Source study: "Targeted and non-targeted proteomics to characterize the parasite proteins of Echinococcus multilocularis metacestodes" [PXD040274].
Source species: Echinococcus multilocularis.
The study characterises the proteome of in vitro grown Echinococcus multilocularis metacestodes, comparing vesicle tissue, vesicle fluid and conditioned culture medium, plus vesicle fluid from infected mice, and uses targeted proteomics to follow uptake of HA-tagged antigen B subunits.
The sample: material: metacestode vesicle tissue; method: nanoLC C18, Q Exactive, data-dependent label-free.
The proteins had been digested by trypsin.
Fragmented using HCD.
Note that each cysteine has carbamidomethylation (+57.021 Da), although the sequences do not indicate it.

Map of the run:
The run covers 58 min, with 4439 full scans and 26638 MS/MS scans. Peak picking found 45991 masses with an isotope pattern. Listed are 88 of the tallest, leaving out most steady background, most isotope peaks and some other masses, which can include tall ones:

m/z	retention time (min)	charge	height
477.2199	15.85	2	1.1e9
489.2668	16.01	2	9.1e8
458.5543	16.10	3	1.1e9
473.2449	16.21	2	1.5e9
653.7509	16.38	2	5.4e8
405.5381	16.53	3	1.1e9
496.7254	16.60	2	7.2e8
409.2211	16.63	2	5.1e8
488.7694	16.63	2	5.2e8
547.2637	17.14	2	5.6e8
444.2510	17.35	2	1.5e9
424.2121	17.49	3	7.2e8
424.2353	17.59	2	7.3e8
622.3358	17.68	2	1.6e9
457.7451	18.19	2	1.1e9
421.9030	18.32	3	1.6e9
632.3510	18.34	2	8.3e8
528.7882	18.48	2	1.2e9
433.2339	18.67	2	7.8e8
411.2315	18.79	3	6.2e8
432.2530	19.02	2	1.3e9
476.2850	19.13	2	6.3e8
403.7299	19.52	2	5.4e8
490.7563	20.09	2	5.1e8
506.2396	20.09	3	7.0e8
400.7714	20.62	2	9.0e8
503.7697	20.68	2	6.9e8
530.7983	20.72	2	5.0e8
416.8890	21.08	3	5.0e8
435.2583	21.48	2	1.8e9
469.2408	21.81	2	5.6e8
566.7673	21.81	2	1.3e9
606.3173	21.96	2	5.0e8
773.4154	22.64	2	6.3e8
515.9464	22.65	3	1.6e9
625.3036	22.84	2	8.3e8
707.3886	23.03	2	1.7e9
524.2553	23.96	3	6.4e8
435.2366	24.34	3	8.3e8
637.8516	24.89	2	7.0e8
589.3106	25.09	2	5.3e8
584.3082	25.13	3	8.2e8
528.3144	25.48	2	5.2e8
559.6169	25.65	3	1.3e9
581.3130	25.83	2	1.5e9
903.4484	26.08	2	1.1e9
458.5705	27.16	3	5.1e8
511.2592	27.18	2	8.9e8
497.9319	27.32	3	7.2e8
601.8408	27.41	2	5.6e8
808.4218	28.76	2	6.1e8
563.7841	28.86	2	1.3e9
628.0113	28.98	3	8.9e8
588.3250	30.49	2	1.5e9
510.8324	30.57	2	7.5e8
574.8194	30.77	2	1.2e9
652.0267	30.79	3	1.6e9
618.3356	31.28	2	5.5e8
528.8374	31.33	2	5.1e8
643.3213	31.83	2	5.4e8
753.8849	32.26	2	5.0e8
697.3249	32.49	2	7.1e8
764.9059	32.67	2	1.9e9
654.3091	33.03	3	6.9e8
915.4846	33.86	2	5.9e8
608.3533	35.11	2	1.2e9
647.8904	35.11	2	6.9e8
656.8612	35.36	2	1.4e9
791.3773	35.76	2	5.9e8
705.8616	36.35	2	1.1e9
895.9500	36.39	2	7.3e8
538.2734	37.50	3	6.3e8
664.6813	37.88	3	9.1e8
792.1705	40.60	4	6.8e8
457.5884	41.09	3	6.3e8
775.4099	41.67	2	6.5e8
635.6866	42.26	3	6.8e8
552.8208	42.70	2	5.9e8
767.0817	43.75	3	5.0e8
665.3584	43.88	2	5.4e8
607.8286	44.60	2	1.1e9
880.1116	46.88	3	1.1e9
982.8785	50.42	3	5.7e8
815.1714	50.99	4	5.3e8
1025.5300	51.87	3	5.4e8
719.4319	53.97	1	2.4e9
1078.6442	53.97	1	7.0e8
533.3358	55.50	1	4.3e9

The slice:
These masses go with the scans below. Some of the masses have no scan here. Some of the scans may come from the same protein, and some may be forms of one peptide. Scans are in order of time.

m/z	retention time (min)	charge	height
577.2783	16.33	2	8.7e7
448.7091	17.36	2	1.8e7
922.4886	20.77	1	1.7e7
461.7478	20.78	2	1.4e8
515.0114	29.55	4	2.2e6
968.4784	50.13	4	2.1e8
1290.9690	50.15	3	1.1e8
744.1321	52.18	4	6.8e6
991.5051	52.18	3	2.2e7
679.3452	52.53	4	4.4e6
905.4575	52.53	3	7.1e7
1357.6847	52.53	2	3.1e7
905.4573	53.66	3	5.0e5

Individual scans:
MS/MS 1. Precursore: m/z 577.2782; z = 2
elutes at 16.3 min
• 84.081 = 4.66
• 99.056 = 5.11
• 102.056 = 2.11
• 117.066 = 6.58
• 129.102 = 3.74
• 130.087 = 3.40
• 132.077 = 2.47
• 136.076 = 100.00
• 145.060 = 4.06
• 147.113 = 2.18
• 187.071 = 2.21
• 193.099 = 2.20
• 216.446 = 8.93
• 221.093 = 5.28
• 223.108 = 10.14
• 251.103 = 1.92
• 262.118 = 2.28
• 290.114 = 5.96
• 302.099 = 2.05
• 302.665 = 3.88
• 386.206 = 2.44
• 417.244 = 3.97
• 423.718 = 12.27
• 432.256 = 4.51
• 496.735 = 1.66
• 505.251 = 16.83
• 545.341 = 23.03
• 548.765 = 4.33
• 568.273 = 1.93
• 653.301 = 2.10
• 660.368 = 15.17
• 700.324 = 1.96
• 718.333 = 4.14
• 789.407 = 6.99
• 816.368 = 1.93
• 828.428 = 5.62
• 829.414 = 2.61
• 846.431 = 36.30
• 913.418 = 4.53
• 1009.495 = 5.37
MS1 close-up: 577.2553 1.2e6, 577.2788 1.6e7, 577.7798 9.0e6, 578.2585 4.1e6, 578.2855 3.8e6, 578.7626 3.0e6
Match: GSYGEDLREK - 0.99
Ions assigned:
• 84.081 = 4.66 (imm(K-NH3))
• 99.056 = 5.11 (?)
• 102.056 = 2.11 (imm(E))
• 117.066 = 6.58 (a2)
• 129.102 = 3.74 (y1-H2O)
• 130.087 = 3.40 (y1-NH3)
• 132.077 = 2.47 (?)
• 136.076 = 100.00 (imm(Y))
• 145.060 = 4.06 (b2)
• 147.113 = 2.18 (y1)
• 187.071 = 2.21 (internal GE)
• 193.099 = 2.20 (internal YG-CO)
• 216.446 = 8.93 (?)
• 221.093 = 5.28 (internal YG)
• 223.108 = 10.14 (internal SY-CO)
• 251.103 = 1.92 (internal SY)
• 262.118 = 2.28 (?)
• 290.114 = 5.96 (b3-H2O)
• 302.099 = 2.05 (internal GED)
• 302.665 = 3.88 (?)
• 386.206 = 2.44 (y6-H2O++)
• 417.244 = 3.97 (?)
• 423.718 = 12.27 (y7++)
• 432.256 = 4.51 (y3)
• 496.735 = 1.66 (y8-NH3++)
• 505.251 = 16.83 (y8++)
• 545.341 = 23.03 (y4)
• 548.765 = 4.33 (y9++)
• 568.273 = 1.93 (precursor-H2O++)
• 653.301 = 2.10 (?)
• 660.368 = 15.17 (y5)
• 700.324 = 1.96 (?)
• 718.333 = 4.14 (?)
• 789.407 = 6.99 (y6)
• 816.368 = 1.93 (?)
• 828.428 = 5.62 (y7-H2O)
• 829.414 = 2.61 (?)
• 846.431 = 36.30 (y7)
• 913.418 = 4.53 (?)
• 1009.495 = 5.37 (y8)

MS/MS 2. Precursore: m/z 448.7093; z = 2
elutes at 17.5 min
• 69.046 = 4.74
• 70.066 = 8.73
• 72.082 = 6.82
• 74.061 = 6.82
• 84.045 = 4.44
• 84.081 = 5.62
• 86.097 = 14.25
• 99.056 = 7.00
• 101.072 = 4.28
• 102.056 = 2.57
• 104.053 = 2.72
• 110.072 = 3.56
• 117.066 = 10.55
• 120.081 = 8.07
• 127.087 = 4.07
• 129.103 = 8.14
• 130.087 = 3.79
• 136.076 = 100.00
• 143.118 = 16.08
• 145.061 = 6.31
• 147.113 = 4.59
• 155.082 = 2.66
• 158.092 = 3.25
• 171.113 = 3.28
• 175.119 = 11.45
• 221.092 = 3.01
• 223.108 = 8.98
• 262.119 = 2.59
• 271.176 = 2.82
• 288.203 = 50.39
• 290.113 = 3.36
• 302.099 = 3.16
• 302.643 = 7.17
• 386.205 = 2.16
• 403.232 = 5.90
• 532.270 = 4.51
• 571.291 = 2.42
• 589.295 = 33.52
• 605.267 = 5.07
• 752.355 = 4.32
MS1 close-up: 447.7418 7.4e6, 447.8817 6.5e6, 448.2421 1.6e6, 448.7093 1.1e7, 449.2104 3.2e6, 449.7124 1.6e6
Compared with scan 1, this peptide measures about 257.14 Da lighter. Shared peaks include scan 1's b2. Shifted by that mass: scan 1's y3 to 175.119 (y1 here), y4 to 288.203 (y2 here), y5 to 403.232 (y3 here), y6 to 532.270 (y4 here), y7 to 589.295 (y5 here).
Match: GSYGEDLR - 0.99
Ions assigned:
• 69.046 = 4.74 (?)
• 70.066 = 8.73 (?)
• 72.082 = 6.82 (?)
• 74.061 = 6.82 (?)
• 84.045 = 4.44 (imm(E-H2O))
• 84.081 = 5.62 (?)
• 86.097 = 14.25 (imm(L/I))
• 99.056 = 7.00 (?)
• 101.072 = 4.28 (?)
• 102.056 = 2.57 (imm(E))
• 104.053 = 2.72 (?)
• 110.072 = 3.56 (?)
• 117.066 = 10.55 (a2)
• 120.081 = 8.07 (?)
• 127.087 = 4.07 (?)
• 129.103 = 8.14 (?)
• 130.087 = 3.79 (?)
• 136.076 = 100.00 (imm(Y))
• 143.118 = 16.08 (?)
• 145.061 = 6.31 (b2)
• 147.113 = 4.59 (?)
• 155.082 = 2.66 (?)
• 158.092 = 3.25 (y1-NH3)
• 171.113 = 3.28 (?)
• 175.119 = 11.45 (y1)
• 221.092 = 3.01 (internal YG)
• 223.108 = 8.98 (?)
• 262.119 = 2.59 (?)
• 271.176 = 2.82 (y2-NH3)
• 288.203 = 50.39 (y2)
• 290.113 = 3.36 (b3-H2O)
• 302.099 = 3.16 (internal GED)
• 302.643 = 7.17 (?)
• 386.205 = 2.16 (y3-NH3)
• 403.232 = 5.90 (y3)
• 532.270 = 4.51 (y4)
• 571.291 = 2.42 (?)
• 589.295 = 33.52 (y5)
• 605.267 = 5.07 (?)
• 752.355 = 4.32 (y6)

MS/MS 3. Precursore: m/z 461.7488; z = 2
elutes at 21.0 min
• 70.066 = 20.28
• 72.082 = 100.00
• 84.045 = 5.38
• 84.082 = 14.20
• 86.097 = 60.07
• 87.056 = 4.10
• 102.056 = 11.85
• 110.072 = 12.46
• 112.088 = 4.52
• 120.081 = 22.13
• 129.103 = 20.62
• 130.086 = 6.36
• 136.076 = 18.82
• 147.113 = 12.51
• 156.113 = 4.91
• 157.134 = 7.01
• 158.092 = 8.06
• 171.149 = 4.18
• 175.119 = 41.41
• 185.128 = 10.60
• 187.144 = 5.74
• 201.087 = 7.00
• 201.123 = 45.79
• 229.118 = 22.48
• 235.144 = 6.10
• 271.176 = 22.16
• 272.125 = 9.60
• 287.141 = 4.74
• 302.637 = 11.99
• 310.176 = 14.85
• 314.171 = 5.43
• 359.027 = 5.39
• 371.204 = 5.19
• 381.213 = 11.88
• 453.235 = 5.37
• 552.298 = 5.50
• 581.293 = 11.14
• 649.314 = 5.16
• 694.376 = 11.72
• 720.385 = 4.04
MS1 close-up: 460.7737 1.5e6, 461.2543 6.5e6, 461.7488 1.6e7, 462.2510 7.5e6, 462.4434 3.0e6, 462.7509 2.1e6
Match: VEIAEAYK - 0.99
Ions assigned:
• 70.066 = 20.28 (?)
• 72.082 = 100.00 (imm(V))
• 84.045 = 5.38 (imm(E-H2O))
• 84.082 = 14.20 (imm(K-NH3))
• 86.097 = 60.07 (imm(L/I))
• 87.056 = 4.10 (?)
• 102.056 = 11.85 (imm(E))
• 110.072 = 12.46 (?)
• 112.088 = 4.52 (?)
• 120.081 = 22.13 (?)
• 129.103 = 20.62 (y1-H2O)
• 130.086 = 6.36 (y1-NH3)
• 136.076 = 18.82 (imm(Y))
• 147.113 = 12.51 (y1)
• 156.113 = 4.91 (?)
• 157.134 = 7.01 (internal IA-CO)
• 158.092 = 8.06 (?)
• 171.149 = 4.18 (?)
• 175.119 = 41.41 (?)
• 185.128 = 10.60 (internal IA)
• 187.144 = 5.74 (?)
• 201.087 = 7.00 (internal AE)
• 201.123 = 45.79 (a2)
• 229.118 = 22.48 (b2)
• 235.144 = 6.10 (?)
• 271.176 = 22.16 (?)
• 272.125 = 9.60 (internal AEA)
• 287.141 = 4.74 (?)
• 302.637 = 11.99 (?)
• 310.176 = 14.85 (y2)
• 314.171 = 5.43 (internal EIA)
• 359.027 = 5.39 (?)
• 371.204 = 5.19 (?)
• 381.213 = 11.88 (y3)
• 453.235 = 5.37 (precursor-NH3++)
• 552.298 = 5.50 (?)
• 581.293 = 11.14 (y5)
• 649.314 = 5.16 (?)
• 694.376 = 11.72 (y6)
• 720.385 = 4.04 (?)

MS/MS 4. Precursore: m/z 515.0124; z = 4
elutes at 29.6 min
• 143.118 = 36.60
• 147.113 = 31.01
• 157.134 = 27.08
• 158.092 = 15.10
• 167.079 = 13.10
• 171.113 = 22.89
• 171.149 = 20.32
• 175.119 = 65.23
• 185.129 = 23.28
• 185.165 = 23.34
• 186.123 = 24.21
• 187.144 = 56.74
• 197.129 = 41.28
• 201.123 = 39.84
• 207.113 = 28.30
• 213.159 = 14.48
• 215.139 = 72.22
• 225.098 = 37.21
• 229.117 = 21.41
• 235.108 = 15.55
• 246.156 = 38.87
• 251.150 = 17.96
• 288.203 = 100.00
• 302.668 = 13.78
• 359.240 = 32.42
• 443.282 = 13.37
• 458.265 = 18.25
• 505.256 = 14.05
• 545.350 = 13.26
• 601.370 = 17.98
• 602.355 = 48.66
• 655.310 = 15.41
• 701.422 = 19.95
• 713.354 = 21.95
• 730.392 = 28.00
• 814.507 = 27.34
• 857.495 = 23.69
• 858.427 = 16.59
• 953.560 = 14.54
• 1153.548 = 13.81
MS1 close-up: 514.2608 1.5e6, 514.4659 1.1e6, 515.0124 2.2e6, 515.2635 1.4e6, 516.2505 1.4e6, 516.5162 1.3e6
Compared with scan 1, this peptide measures about 903.48 Da heavier. Shared peaks include that scan's y1, y4 and y8++.
Match: VEIAEAYKGSYGEDLREK - 0.90
Ions assigned:
• 143.118 = 36.60 (?)
• 147.113 = 31.01 (y1)
• 157.134 = 27.08 (?)
• 158.092 = 15.10 (?)
• 167.079 = 13.10 (?)
• 171.113 = 22.89 (?)
• 171.149 = 20.32 (?)
• 175.119 = 65.23 (?)
• 185.129 = 23.28 (?)
• 185.165 = 23.34 (?)
• 186.123 = 24.21 (?)
• 187.144 = 56.74 (?)
• 197.129 = 41.28 (?)
• 201.123 = 39.84 (a2)
• 207.113 = 28.30 (?)
• 213.159 = 14.48 (?)
• 215.139 = 72.22 (?)
• 225.098 = 37.21 (?)
• 229.117 = 21.41 (b2)
• 235.108 = 15.55 (?)
• 246.156 = 38.87 (?)
• 251.150 = 17.96 (?)
• 288.203 = 100.00 (?)
• 302.668 = 13.78 (?)
• 359.240 = 32.42 (?)
• 443.282 = 13.37 (?)
• 458.265 = 18.25 (?)
• 505.256 = 14.05 (y8++)
• 545.350 = 13.26 (y4)
• 601.370 = 17.98 (?)
• 602.355 = 48.66 (?)
• 655.310 = 15.41 (?)
• 701.422 = 19.95 (?)
• 713.354 = 21.95 (?)
• 730.392 = 28.00 (?)
• 814.507 = 27.34 (?)
• 857.495 = 23.69 (?)
• 858.427 = 16.59 (y15++)
• 953.560 = 14.54 (?)
• 1153.548 = 13.81 (y10)

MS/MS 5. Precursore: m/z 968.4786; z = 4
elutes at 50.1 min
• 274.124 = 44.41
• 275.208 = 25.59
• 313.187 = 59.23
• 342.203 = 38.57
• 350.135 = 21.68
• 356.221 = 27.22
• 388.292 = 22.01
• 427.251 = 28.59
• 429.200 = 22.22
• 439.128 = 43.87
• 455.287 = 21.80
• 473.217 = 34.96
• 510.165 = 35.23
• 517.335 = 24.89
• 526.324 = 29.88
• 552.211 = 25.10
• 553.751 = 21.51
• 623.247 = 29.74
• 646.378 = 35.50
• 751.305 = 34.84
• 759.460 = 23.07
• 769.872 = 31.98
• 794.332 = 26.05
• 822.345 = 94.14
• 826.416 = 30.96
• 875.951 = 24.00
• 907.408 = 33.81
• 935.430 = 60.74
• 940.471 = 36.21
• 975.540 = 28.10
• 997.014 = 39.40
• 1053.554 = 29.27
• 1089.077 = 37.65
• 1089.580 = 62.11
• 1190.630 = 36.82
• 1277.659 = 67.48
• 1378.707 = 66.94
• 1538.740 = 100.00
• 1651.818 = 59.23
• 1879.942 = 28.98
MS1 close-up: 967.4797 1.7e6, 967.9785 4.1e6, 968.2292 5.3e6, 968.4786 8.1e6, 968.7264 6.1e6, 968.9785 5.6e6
Match: AQLCYDAINGAGTDELALIEVICTSTNSEIEELKK picked at isotope +2 - 0.98
Ions assigned:
• 274.124 = 44.41 (internal LC)
• 275.208 = 25.59 (y2)
• 313.187 = 59.23 (b3)
• 342.203 = 38.57 (internal IEV)
• 350.135 = 21.68 (internal YDA)
• 356.221 = 27.22 (internal LIE)
• 388.292 = 22.01 (y3)
• 427.251 = 28.59 (?)
• 429.200 = 22.22 (internal DELA)
• 439.128 = 43.87 (internal CYD)
• 455.287 = 21.80 (internal LIEV)
• 473.217 = 34.96 (b4)
• 510.165 = 35.23 (internal CYDA)
• 517.335 = 24.89 (y4)
• 526.324 = 29.88 (?)
• 552.211 = 25.10 (internal LCYD)
• 553.751 = 21.51 (?)
• 623.247 = 29.74 (?)
• 646.378 = 35.50 (y5)
• 751.305 = 34.84 (b6)
• 759.460 = 23.07 (y6)
• 769.872 = 31.98 (y13++)
• 794.332 = 26.05 (?)
• 822.345 = 94.14 (b7)
• 826.416 = 30.96 (y14++)
• 875.951 = 24.00 (y15++)
• 907.408 = 33.81 (?)
• 935.430 = 60.74 (b8)
• 940.471 = 36.21 (y16++)
• 975.540 = 28.10 (y8)
• 997.014 = 39.40 (y17++)
• 1053.554 = 29.27 (y18++)
• 1089.077 = 37.65 (y19++)
• 1089.580 = 62.11 (y9)
• 1190.630 = 36.82 (y10)
• 1277.659 = 67.48 (y11)
• 1378.707 = 66.94 (y12)
• 1538.740 = 100.00 (y13)
• 1651.818 = 59.23 (y14)
• 1879.942 = 28.98 (y16)

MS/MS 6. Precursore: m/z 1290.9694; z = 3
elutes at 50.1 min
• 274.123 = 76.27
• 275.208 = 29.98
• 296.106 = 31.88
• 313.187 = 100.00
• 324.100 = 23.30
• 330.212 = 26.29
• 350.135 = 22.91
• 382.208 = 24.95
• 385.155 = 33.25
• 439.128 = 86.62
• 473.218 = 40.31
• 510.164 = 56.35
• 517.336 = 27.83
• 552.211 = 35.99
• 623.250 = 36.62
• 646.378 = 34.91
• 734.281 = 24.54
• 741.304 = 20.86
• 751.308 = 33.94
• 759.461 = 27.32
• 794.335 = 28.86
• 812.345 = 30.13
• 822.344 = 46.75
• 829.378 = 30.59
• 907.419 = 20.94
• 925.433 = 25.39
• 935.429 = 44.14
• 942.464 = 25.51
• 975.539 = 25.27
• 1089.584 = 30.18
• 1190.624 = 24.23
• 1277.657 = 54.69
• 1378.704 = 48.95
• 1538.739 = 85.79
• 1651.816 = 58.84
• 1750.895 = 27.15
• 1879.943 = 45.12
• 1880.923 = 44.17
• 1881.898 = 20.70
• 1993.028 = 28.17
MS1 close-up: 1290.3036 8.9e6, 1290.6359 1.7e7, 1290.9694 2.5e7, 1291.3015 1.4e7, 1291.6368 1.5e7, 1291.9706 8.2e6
Match: AQLCYDAINGAGTDELALIEVICTSTNSEIEELKK picked at isotope +2 - 0.90; AQLCYDAIN(+0.98)GAGTDELALIEVICTSTNSEIEELKK picked at isotope +1 - 0.05
The extra dalton could be deamidation or an isotope peak.
Ions assigned (first sequence):
• 274.123 = 76.27 (internal LC)
• 275.208 = 29.98 (y2)
• 296.106 = 31.88 (internal CY-CO)
• 313.187 = 100.00 (b3)
• 324.100 = 23.30 (internal CY)
• 330.212 = 26.29 (?)
• 350.135 = 22.91 (internal YDA)
• 382.208 = 24.95 (?)
• 385.155 = 33.25 (?)
• 439.128 = 86.62 (internal CYD)
• 473.218 = 40.31 (b4)
• 510.164 = 56.35 (internal CYDA)
• 517.336 = 27.83 (y4)
• 552.211 = 35.99 (internal LCYD)
• 623.250 = 36.62 (?)
• 646.378 = 34.91 (y5)
• 734.281 = 24.54 (b6-NH3)
• 741.304 = 20.86 (?)
• 751.308 = 33.94 (b6)
• 759.461 = 27.32 (y6)
• 794.335 = 28.86 (?)
• 812.345 = 30.13 (?)
• 822.344 = 46.75 (b7)
• 829.378 = 30.59 (?)
• 907.419 = 20.94 (?)
• 925.433 = 25.39 (?)
• 935.429 = 44.14 (b8)
• 942.464 = 25.51 (?)
• 975.539 = 25.27 (y8)
• 1089.584 = 30.18 (y9)
• 1190.624 = 24.23 (y10)
• 1277.657 = 54.69 (y11)
• 1378.704 = 48.95 (y12)
• 1538.739 = 85.79 (y13)
• 1651.816 = 58.84 (y14)
• 1750.895 = 27.15 (y15)
• 1879.943 = 45.12 (y16)
• 1880.923 = 44.17 (?)
• 1881.898 = 20.70 (?)
• 1993.028 = 28.17 (y17)

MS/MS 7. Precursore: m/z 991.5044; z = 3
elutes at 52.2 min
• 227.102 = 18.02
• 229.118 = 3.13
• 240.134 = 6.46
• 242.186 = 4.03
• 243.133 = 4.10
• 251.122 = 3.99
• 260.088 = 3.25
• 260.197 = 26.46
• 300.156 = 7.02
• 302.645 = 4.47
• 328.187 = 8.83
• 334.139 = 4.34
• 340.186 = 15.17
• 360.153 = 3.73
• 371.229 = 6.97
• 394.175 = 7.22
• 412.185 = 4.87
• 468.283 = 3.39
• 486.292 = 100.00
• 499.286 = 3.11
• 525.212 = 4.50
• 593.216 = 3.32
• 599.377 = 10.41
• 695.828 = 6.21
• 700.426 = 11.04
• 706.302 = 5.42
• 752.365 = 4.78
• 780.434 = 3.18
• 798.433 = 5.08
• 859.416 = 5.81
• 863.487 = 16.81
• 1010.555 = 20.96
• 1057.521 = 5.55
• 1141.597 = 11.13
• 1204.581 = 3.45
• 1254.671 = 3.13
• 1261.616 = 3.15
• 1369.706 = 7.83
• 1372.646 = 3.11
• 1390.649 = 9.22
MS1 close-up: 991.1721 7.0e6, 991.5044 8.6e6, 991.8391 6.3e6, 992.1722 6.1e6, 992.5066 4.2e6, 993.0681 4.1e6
Match: EKLQGELSGDFGELVDLMFYTIPELK picked at isotope +1 - 0.99
Ions assigned:
• 227.102 = 18.02 (internal PE)
• 229.118 = 3.13 (internal DL)
• 240.134 = 6.46 (b2-H2O)
• 242.186 = 4.03 (y2-H2O)
• 243.133 = 4.10 (internal EL)
• 251.122 = 3.99 (?)
• 260.088 = 3.25 (internal SGD)
• 260.197 = 26.46 (y2)
• 300.156 = 7.02 (internal GEL)
• 302.645 = 4.47 (?)
• 328.187 = 8.83 (internal LVD)
• 334.139 = 4.34 (internal FGE)
• 340.186 = 15.17 (internal IPE)
• 360.153 = 3.73 (?)
• 371.229 = 6.97 (b3)
• 394.175 = 7.22 (internal FYT-H2O)
• 412.185 = 4.87 (internal FYT)
• 468.283 = 3.39 (y4-H2O)
• 486.292 = 100.00 (y4)
• 499.286 = 3.11 (b4)
• 525.212 = 4.50 (?)
• 593.216 = 3.32 (?)
• 599.377 = 10.41 (y5)
• 695.828 = 6.21 (b13++)
• 700.426 = 11.04 (y6)
• 706.302 = 5.42 (?)
• 752.365 = 4.78 (b14++)
• 780.434 = 3.18 (?)
• 798.433 = 5.08 (b7)
• 859.416 = 5.81 (b16++)
• 863.487 = 16.81 (y7)
• 1010.555 = 20.96 (y8)
• 1057.521 = 5.55 (b10)
• 1141.597 = 11.13 (y9)
• 1204.581 = 3.45 (b11)
• 1254.671 = 3.13 (y10)
• 1261.616 = 3.15 (b12)
• 1369.706 = 7.83 (y11)
• 1372.646 = 3.11 (b13-H2O)
• 1390.649 = 9.22 (b13)

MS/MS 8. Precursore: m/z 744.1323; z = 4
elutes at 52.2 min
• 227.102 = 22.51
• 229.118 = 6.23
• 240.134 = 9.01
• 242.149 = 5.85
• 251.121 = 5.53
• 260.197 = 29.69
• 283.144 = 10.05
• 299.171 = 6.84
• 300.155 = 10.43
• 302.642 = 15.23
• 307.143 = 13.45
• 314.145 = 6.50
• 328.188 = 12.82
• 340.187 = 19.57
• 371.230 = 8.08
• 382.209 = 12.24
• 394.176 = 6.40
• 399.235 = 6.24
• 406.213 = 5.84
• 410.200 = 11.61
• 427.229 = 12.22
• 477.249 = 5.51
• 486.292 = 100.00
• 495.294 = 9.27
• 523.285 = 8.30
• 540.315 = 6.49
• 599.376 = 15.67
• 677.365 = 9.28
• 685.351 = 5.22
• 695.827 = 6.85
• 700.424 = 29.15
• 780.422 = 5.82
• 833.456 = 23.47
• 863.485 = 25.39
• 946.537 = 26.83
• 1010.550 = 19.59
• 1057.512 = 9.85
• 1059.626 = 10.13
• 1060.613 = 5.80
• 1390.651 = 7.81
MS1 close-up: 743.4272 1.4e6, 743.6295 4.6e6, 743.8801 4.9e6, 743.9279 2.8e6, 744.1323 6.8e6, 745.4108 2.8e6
Match: EKLQGELSGDFGELVDLMFYTIPELK picked at isotope +2 - 0.90
Ions assigned:
• 227.102 = 22.51 (internal PE)
• 229.118 = 6.23 (internal DL)
• 240.134 = 9.01 (b2-H2O)
• 242.149 = 5.85 (internal LQ)
• 251.121 = 5.53 (?)
• 260.197 = 29.69 (y2)
• 283.144 = 10.05 (?)
• 299.171 = 6.84 (internal LQG)
• 300.155 = 10.43 (internal GEL)
• 302.642 = 15.23 (?)
• 307.143 = 13.45 (?)
• 314.145 = 6.50 (?)
• 328.188 = 12.82 (internal LVD)
• 340.187 = 19.57 (internal IPE)
• 371.230 = 8.08 (b3)
• 382.209 = 12.24 (?)
• 394.176 = 6.40 (?)
• 399.235 = 6.24 (?)
• 406.213 = 5.84 (?)
• 410.200 = 11.61 (?)
• 427.229 = 12.22 (?)
• 477.249 = 5.51 (?)
• 486.292 = 100.00 (y4)
• 495.294 = 9.27 (?)
• 523.285 = 8.30 (?)
• 540.315 = 6.49 (?)
• 599.376 = 15.67 (y5)
• 677.365 = 9.28 (?)
• 685.351 = 5.22 (b6)
• 695.827 = 6.85 (b13++)
• 700.424 = 29.15 (y6)
• 780.422 = 5.82 (b7-H2O)
• 833.456 = 23.47 (?)
• 863.485 = 25.39 (y7)
• 946.537 = 26.83 (?)
• 1010.550 = 19.59 (y8)
• 1057.512 = 9.85 (b10)
• 1059.626 = 10.13 (?)
• 1060.613 = 5.80 (?)
• 1390.651 = 7.81 (b13)

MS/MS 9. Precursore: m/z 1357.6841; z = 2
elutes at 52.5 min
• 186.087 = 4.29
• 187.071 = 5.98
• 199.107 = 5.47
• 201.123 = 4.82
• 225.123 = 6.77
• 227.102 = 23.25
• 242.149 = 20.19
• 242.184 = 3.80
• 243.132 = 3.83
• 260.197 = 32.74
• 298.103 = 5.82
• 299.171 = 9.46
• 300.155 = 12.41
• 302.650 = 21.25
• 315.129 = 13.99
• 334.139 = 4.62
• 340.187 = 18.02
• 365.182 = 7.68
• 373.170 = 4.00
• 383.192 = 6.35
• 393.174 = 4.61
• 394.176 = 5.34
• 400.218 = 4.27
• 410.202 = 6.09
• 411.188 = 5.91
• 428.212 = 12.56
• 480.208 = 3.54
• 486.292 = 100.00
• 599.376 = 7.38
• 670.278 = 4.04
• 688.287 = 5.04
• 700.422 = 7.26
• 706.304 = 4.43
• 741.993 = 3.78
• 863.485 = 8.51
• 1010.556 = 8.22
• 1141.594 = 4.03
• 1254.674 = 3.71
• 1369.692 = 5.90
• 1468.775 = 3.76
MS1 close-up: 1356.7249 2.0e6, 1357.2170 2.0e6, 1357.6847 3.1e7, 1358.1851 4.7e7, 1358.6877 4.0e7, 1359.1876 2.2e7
Match: LQGELSGDFGELVDLMFYTIPELK - 0.99
Ions assigned:
• 186.087 = 4.29 (internal QG)
• 187.071 = 5.98 (internal GE)
• 199.107 = 5.47 (internal PE-CO)
• 201.123 = 4.82 (internal LS)
• 225.123 = 6.77 (b2-NH3)
• 227.102 = 23.25 (internal PE)
• 242.149 = 20.19 (b2)
• 242.184 = 3.80 (y2-H2O)
• 243.132 = 3.83 (internal EL)
• 260.197 = 32.74 (y2)
• 298.103 = 5.82 (?)
• 299.171 = 9.46 (b3)
• 300.155 = 12.41 (internal GEL)
• 302.650 = 21.25 (?)
• 315.129 = 13.99 (internal QGE)
• 334.139 = 4.62 (internal FGE)
• 340.187 = 18.02 (internal IPE)
• 365.182 = 7.68 (?)
• 373.170 = 4.00 (internal LSGD)
• 383.192 = 6.35 (?)
• 393.174 = 4.61 (?)
• 394.176 = 5.34 (?)
• 400.218 = 4.27 (a4)
• 410.202 = 6.09 (b4-H2O)
• 411.188 = 5.91 (b4-NH3)
• 428.212 = 12.56 (b4)
• 480.208 = 3.54 (?)
• 486.292 = 100.00 (y4)
• 599.376 = 7.38 (y5)
• 670.278 = 4.04 (?)
• 688.287 = 5.04 (?)
• 700.422 = 7.26 (y6)
• 706.304 = 4.43 (?)
• 741.993 = 3.78 (?)
• 863.485 = 8.51 (y7)
• 1010.556 = 8.22 (y8)
• 1141.594 = 4.03 (y9)
• 1254.674 = 3.71 (y10)
• 1369.692 = 5.90 (y11)
• 1468.775 = 3.76 (y12)

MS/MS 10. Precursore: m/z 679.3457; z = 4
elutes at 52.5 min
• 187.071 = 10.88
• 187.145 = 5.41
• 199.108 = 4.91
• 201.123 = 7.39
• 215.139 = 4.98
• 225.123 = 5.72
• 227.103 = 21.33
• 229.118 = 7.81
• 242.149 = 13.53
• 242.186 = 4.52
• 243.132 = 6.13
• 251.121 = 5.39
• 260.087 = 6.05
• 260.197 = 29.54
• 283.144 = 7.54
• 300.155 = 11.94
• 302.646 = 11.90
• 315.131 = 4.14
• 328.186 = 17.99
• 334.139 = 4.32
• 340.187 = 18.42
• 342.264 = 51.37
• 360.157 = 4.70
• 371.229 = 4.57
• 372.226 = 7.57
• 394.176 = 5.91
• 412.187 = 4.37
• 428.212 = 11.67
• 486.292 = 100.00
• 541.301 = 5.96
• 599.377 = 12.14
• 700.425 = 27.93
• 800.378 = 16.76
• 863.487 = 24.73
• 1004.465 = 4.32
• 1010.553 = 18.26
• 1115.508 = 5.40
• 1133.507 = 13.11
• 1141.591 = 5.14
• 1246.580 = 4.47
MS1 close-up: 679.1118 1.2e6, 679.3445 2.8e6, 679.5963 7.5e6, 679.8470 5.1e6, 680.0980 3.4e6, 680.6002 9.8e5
Same neutral mass as scan 9, at another charge and at about the same time. Recurring here: scan 9's b4, y2, y4, y5, y6, y7, y8 and y9.
Match: LQGELSGDFGELVDLMFYTIPELK - 0.99
Ions assigned:
• 187.071 = 10.88 (internal GE)
• 187.145 = 5.41 (internal TI-CO)
• 199.108 = 4.91 (internal PE-CO)
• 201.123 = 7.39 (internal LS)
• 215.139 = 4.98 (internal TI)
• 225.123 = 5.72 (b2-NH3)
• 227.103 = 21.33 (internal PE)
• 229.118 = 7.81 (internal DL)
• 242.149 = 13.53 (b2)
• 242.186 = 4.52 (y2-H2O)
• 243.132 = 6.13 (internal EL)
• 251.121 = 5.39 (?)
• 260.087 = 6.05 (internal SGD)
• 260.197 = 29.54 (y2)
• 283.144 = 7.54 (?)
• 300.155 = 11.94 (internal GEL)
• 302.646 = 11.90 (?)
• 315.131 = 4.14 (internal QGE)
• 328.186 = 17.99 (internal LVD)
• 334.139 = 4.32 (internal FGE)
• 340.187 = 18.42 (internal IPE)
• 342.264 = 51.37 (?)
• 360.157 = 4.70 (internal DLM)
• 371.229 = 4.57 (y3-H2O)
• 372.226 = 7.57 (?)
• 394.176 = 5.91 (internal FYT-H2O)
• 412.187 = 4.37 (internal FYT)
• 428.212 = 11.67 (b4)
• 486.292 = 100.00 (y4)
• 541.301 = 5.96 (b5)
• 599.377 = 12.14 (y5)
• 700.425 = 27.93 (y6)
• 800.378 = 16.76 (b8)
• 863.487 = 24.73 (y7)
• 1004.465 = 4.32 (b10)
• 1010.553 = 18.26 (y8)
• 1115.508 = 5.40 (b11-H2O)
• 1133.507 = 13.11 (b11)
• 1141.591 = 5.14 (y9)
• 1246.580 = 4.47 (b12)

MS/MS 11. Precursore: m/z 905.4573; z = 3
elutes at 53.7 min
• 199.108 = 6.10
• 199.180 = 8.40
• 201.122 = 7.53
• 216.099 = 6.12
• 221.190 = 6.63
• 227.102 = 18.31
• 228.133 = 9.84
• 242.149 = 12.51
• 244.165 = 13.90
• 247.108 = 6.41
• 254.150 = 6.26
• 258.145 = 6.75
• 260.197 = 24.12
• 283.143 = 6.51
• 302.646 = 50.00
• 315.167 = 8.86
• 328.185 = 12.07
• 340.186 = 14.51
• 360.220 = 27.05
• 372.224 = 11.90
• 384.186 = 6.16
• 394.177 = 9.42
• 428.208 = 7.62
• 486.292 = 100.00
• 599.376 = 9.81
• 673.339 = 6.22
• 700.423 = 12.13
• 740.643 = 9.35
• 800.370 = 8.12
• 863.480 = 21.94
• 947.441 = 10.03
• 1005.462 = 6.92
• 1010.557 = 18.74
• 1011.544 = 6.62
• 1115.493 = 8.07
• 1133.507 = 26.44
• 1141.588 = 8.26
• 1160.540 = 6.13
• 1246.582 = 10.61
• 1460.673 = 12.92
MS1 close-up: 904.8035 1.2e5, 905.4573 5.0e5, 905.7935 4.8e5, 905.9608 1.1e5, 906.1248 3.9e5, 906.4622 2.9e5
Same neutral mass as scan 9, at another charge. Shared peaks include scan 9's b4, y2, y4, y5, y6, y7, y8 and y9.
Match: LQGELSGDFGELVDLMFYTIPELK - 0.99
Ions assigned:
• 199.108 = 6.10 (internal PE-CO)
• 199.180 = 8.40 (?)
• 201.122 = 7.53 (internal LS)
• 216.099 = 6.12 (?)
• 221.190 = 6.63 (?)
• 227.102 = 18.31 (internal PE)
• 228.133 = 9.84 (?)
• 242.149 = 12.51 (b2)
• 244.165 = 13.90 (?)
• 247.108 = 6.41 (?)
• 254.150 = 6.26 (?)
• 258.145 = 6.75 (internal LSG)
• 260.197 = 24.12 (y2)
• 283.143 = 6.51 (?)
• 302.646 = 50.00 (?)
• 315.167 = 8.86 (?)
• 328.185 = 12.07 (internal LVD)
• 340.186 = 14.51 (internal IPE)
• 360.220 = 27.05 (?)
• 372.224 = 11.90 (?)
• 384.186 = 6.16 (?)
• 394.177 = 9.42 (?)
• 428.208 = 7.62 (b4)
• 486.292 = 100.00 (y4)
• 599.376 = 9.81 (y5)
• 673.339 = 6.22 (?)
• 700.423 = 12.13 (y6)
• 740.643 = 9.35 (?)
• 800.370 = 8.12 (b8)
• 863.480 = 21.94 (y7)
• 947.441 = 10.03 (b9)
• 1005.462 = 6.92 (?)
• 1010.557 = 18.74 (y8)
• 1011.544 = 6.62 (?)
• 1115.493 = 8.07 (b11-H2O)
• 1133.507 = 26.44 (b11)
• 1141.588 = 8.26 (y9)
• 1160.540 = 6.13 (?)
• 1246.582 = 10.61 (b12)
• 1460.673 = 12.92 (b14)

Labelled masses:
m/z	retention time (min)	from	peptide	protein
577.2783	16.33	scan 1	GSYGEDLREK	Annexin (A0A087VWP5)
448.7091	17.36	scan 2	GSYGEDLR	Annexin (A0A087VWP5)
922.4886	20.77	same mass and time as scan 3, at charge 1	VEIAEAYK	Annexin (A0A087VWP5)
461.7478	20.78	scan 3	VEIAEAYK	Annexin (A0A087VWP5)
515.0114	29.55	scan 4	VEIAEAYKGSYGEDLREK	Annexin (A0A087VWP5)
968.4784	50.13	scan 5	AQLCYDAINGAGTDELALIEVICTSTNSEIEELKK picked at isotope +2	Annexin (A0A087VWP5)
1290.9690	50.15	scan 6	AQLCYDAINGAGTDELALIEVICTSTNSEIEELKK picked at isotope +2	Annexin (A0A087VWP5)
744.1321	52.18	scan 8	EKLQGELSGDFGELVDLMFYTIPELK picked at isotope +2	Annexin (A0A087VWP5)
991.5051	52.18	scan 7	EKLQGELSGDFGELVDLMFYTIPELK picked at isotope +1	Annexin (A0A087VWP5)
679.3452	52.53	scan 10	LQGELSGDFGELVDLMFYTIPELK	Annexin (A0A087VWP5)
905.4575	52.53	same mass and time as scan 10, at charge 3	LQGELSGDFGELVDLMFYTIPELK	Annexin (A0A087VWP5)
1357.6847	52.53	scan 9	LQGELSGDFGELVDLMFYTIPELK	Annexin (A0A087VWP5)
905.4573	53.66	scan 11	LQGELSGDFGELVDLMFYTIPELK	Annexin (A0A087VWP5)

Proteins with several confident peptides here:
- Scans 1, 2, 3, 4, 5, 6, 7, 8, 9, 10 and 11: 7 peptides of Annexin (EmuJ_000041200, A0A087VWP5). These scans cover residues 58-134 of its 348 residues.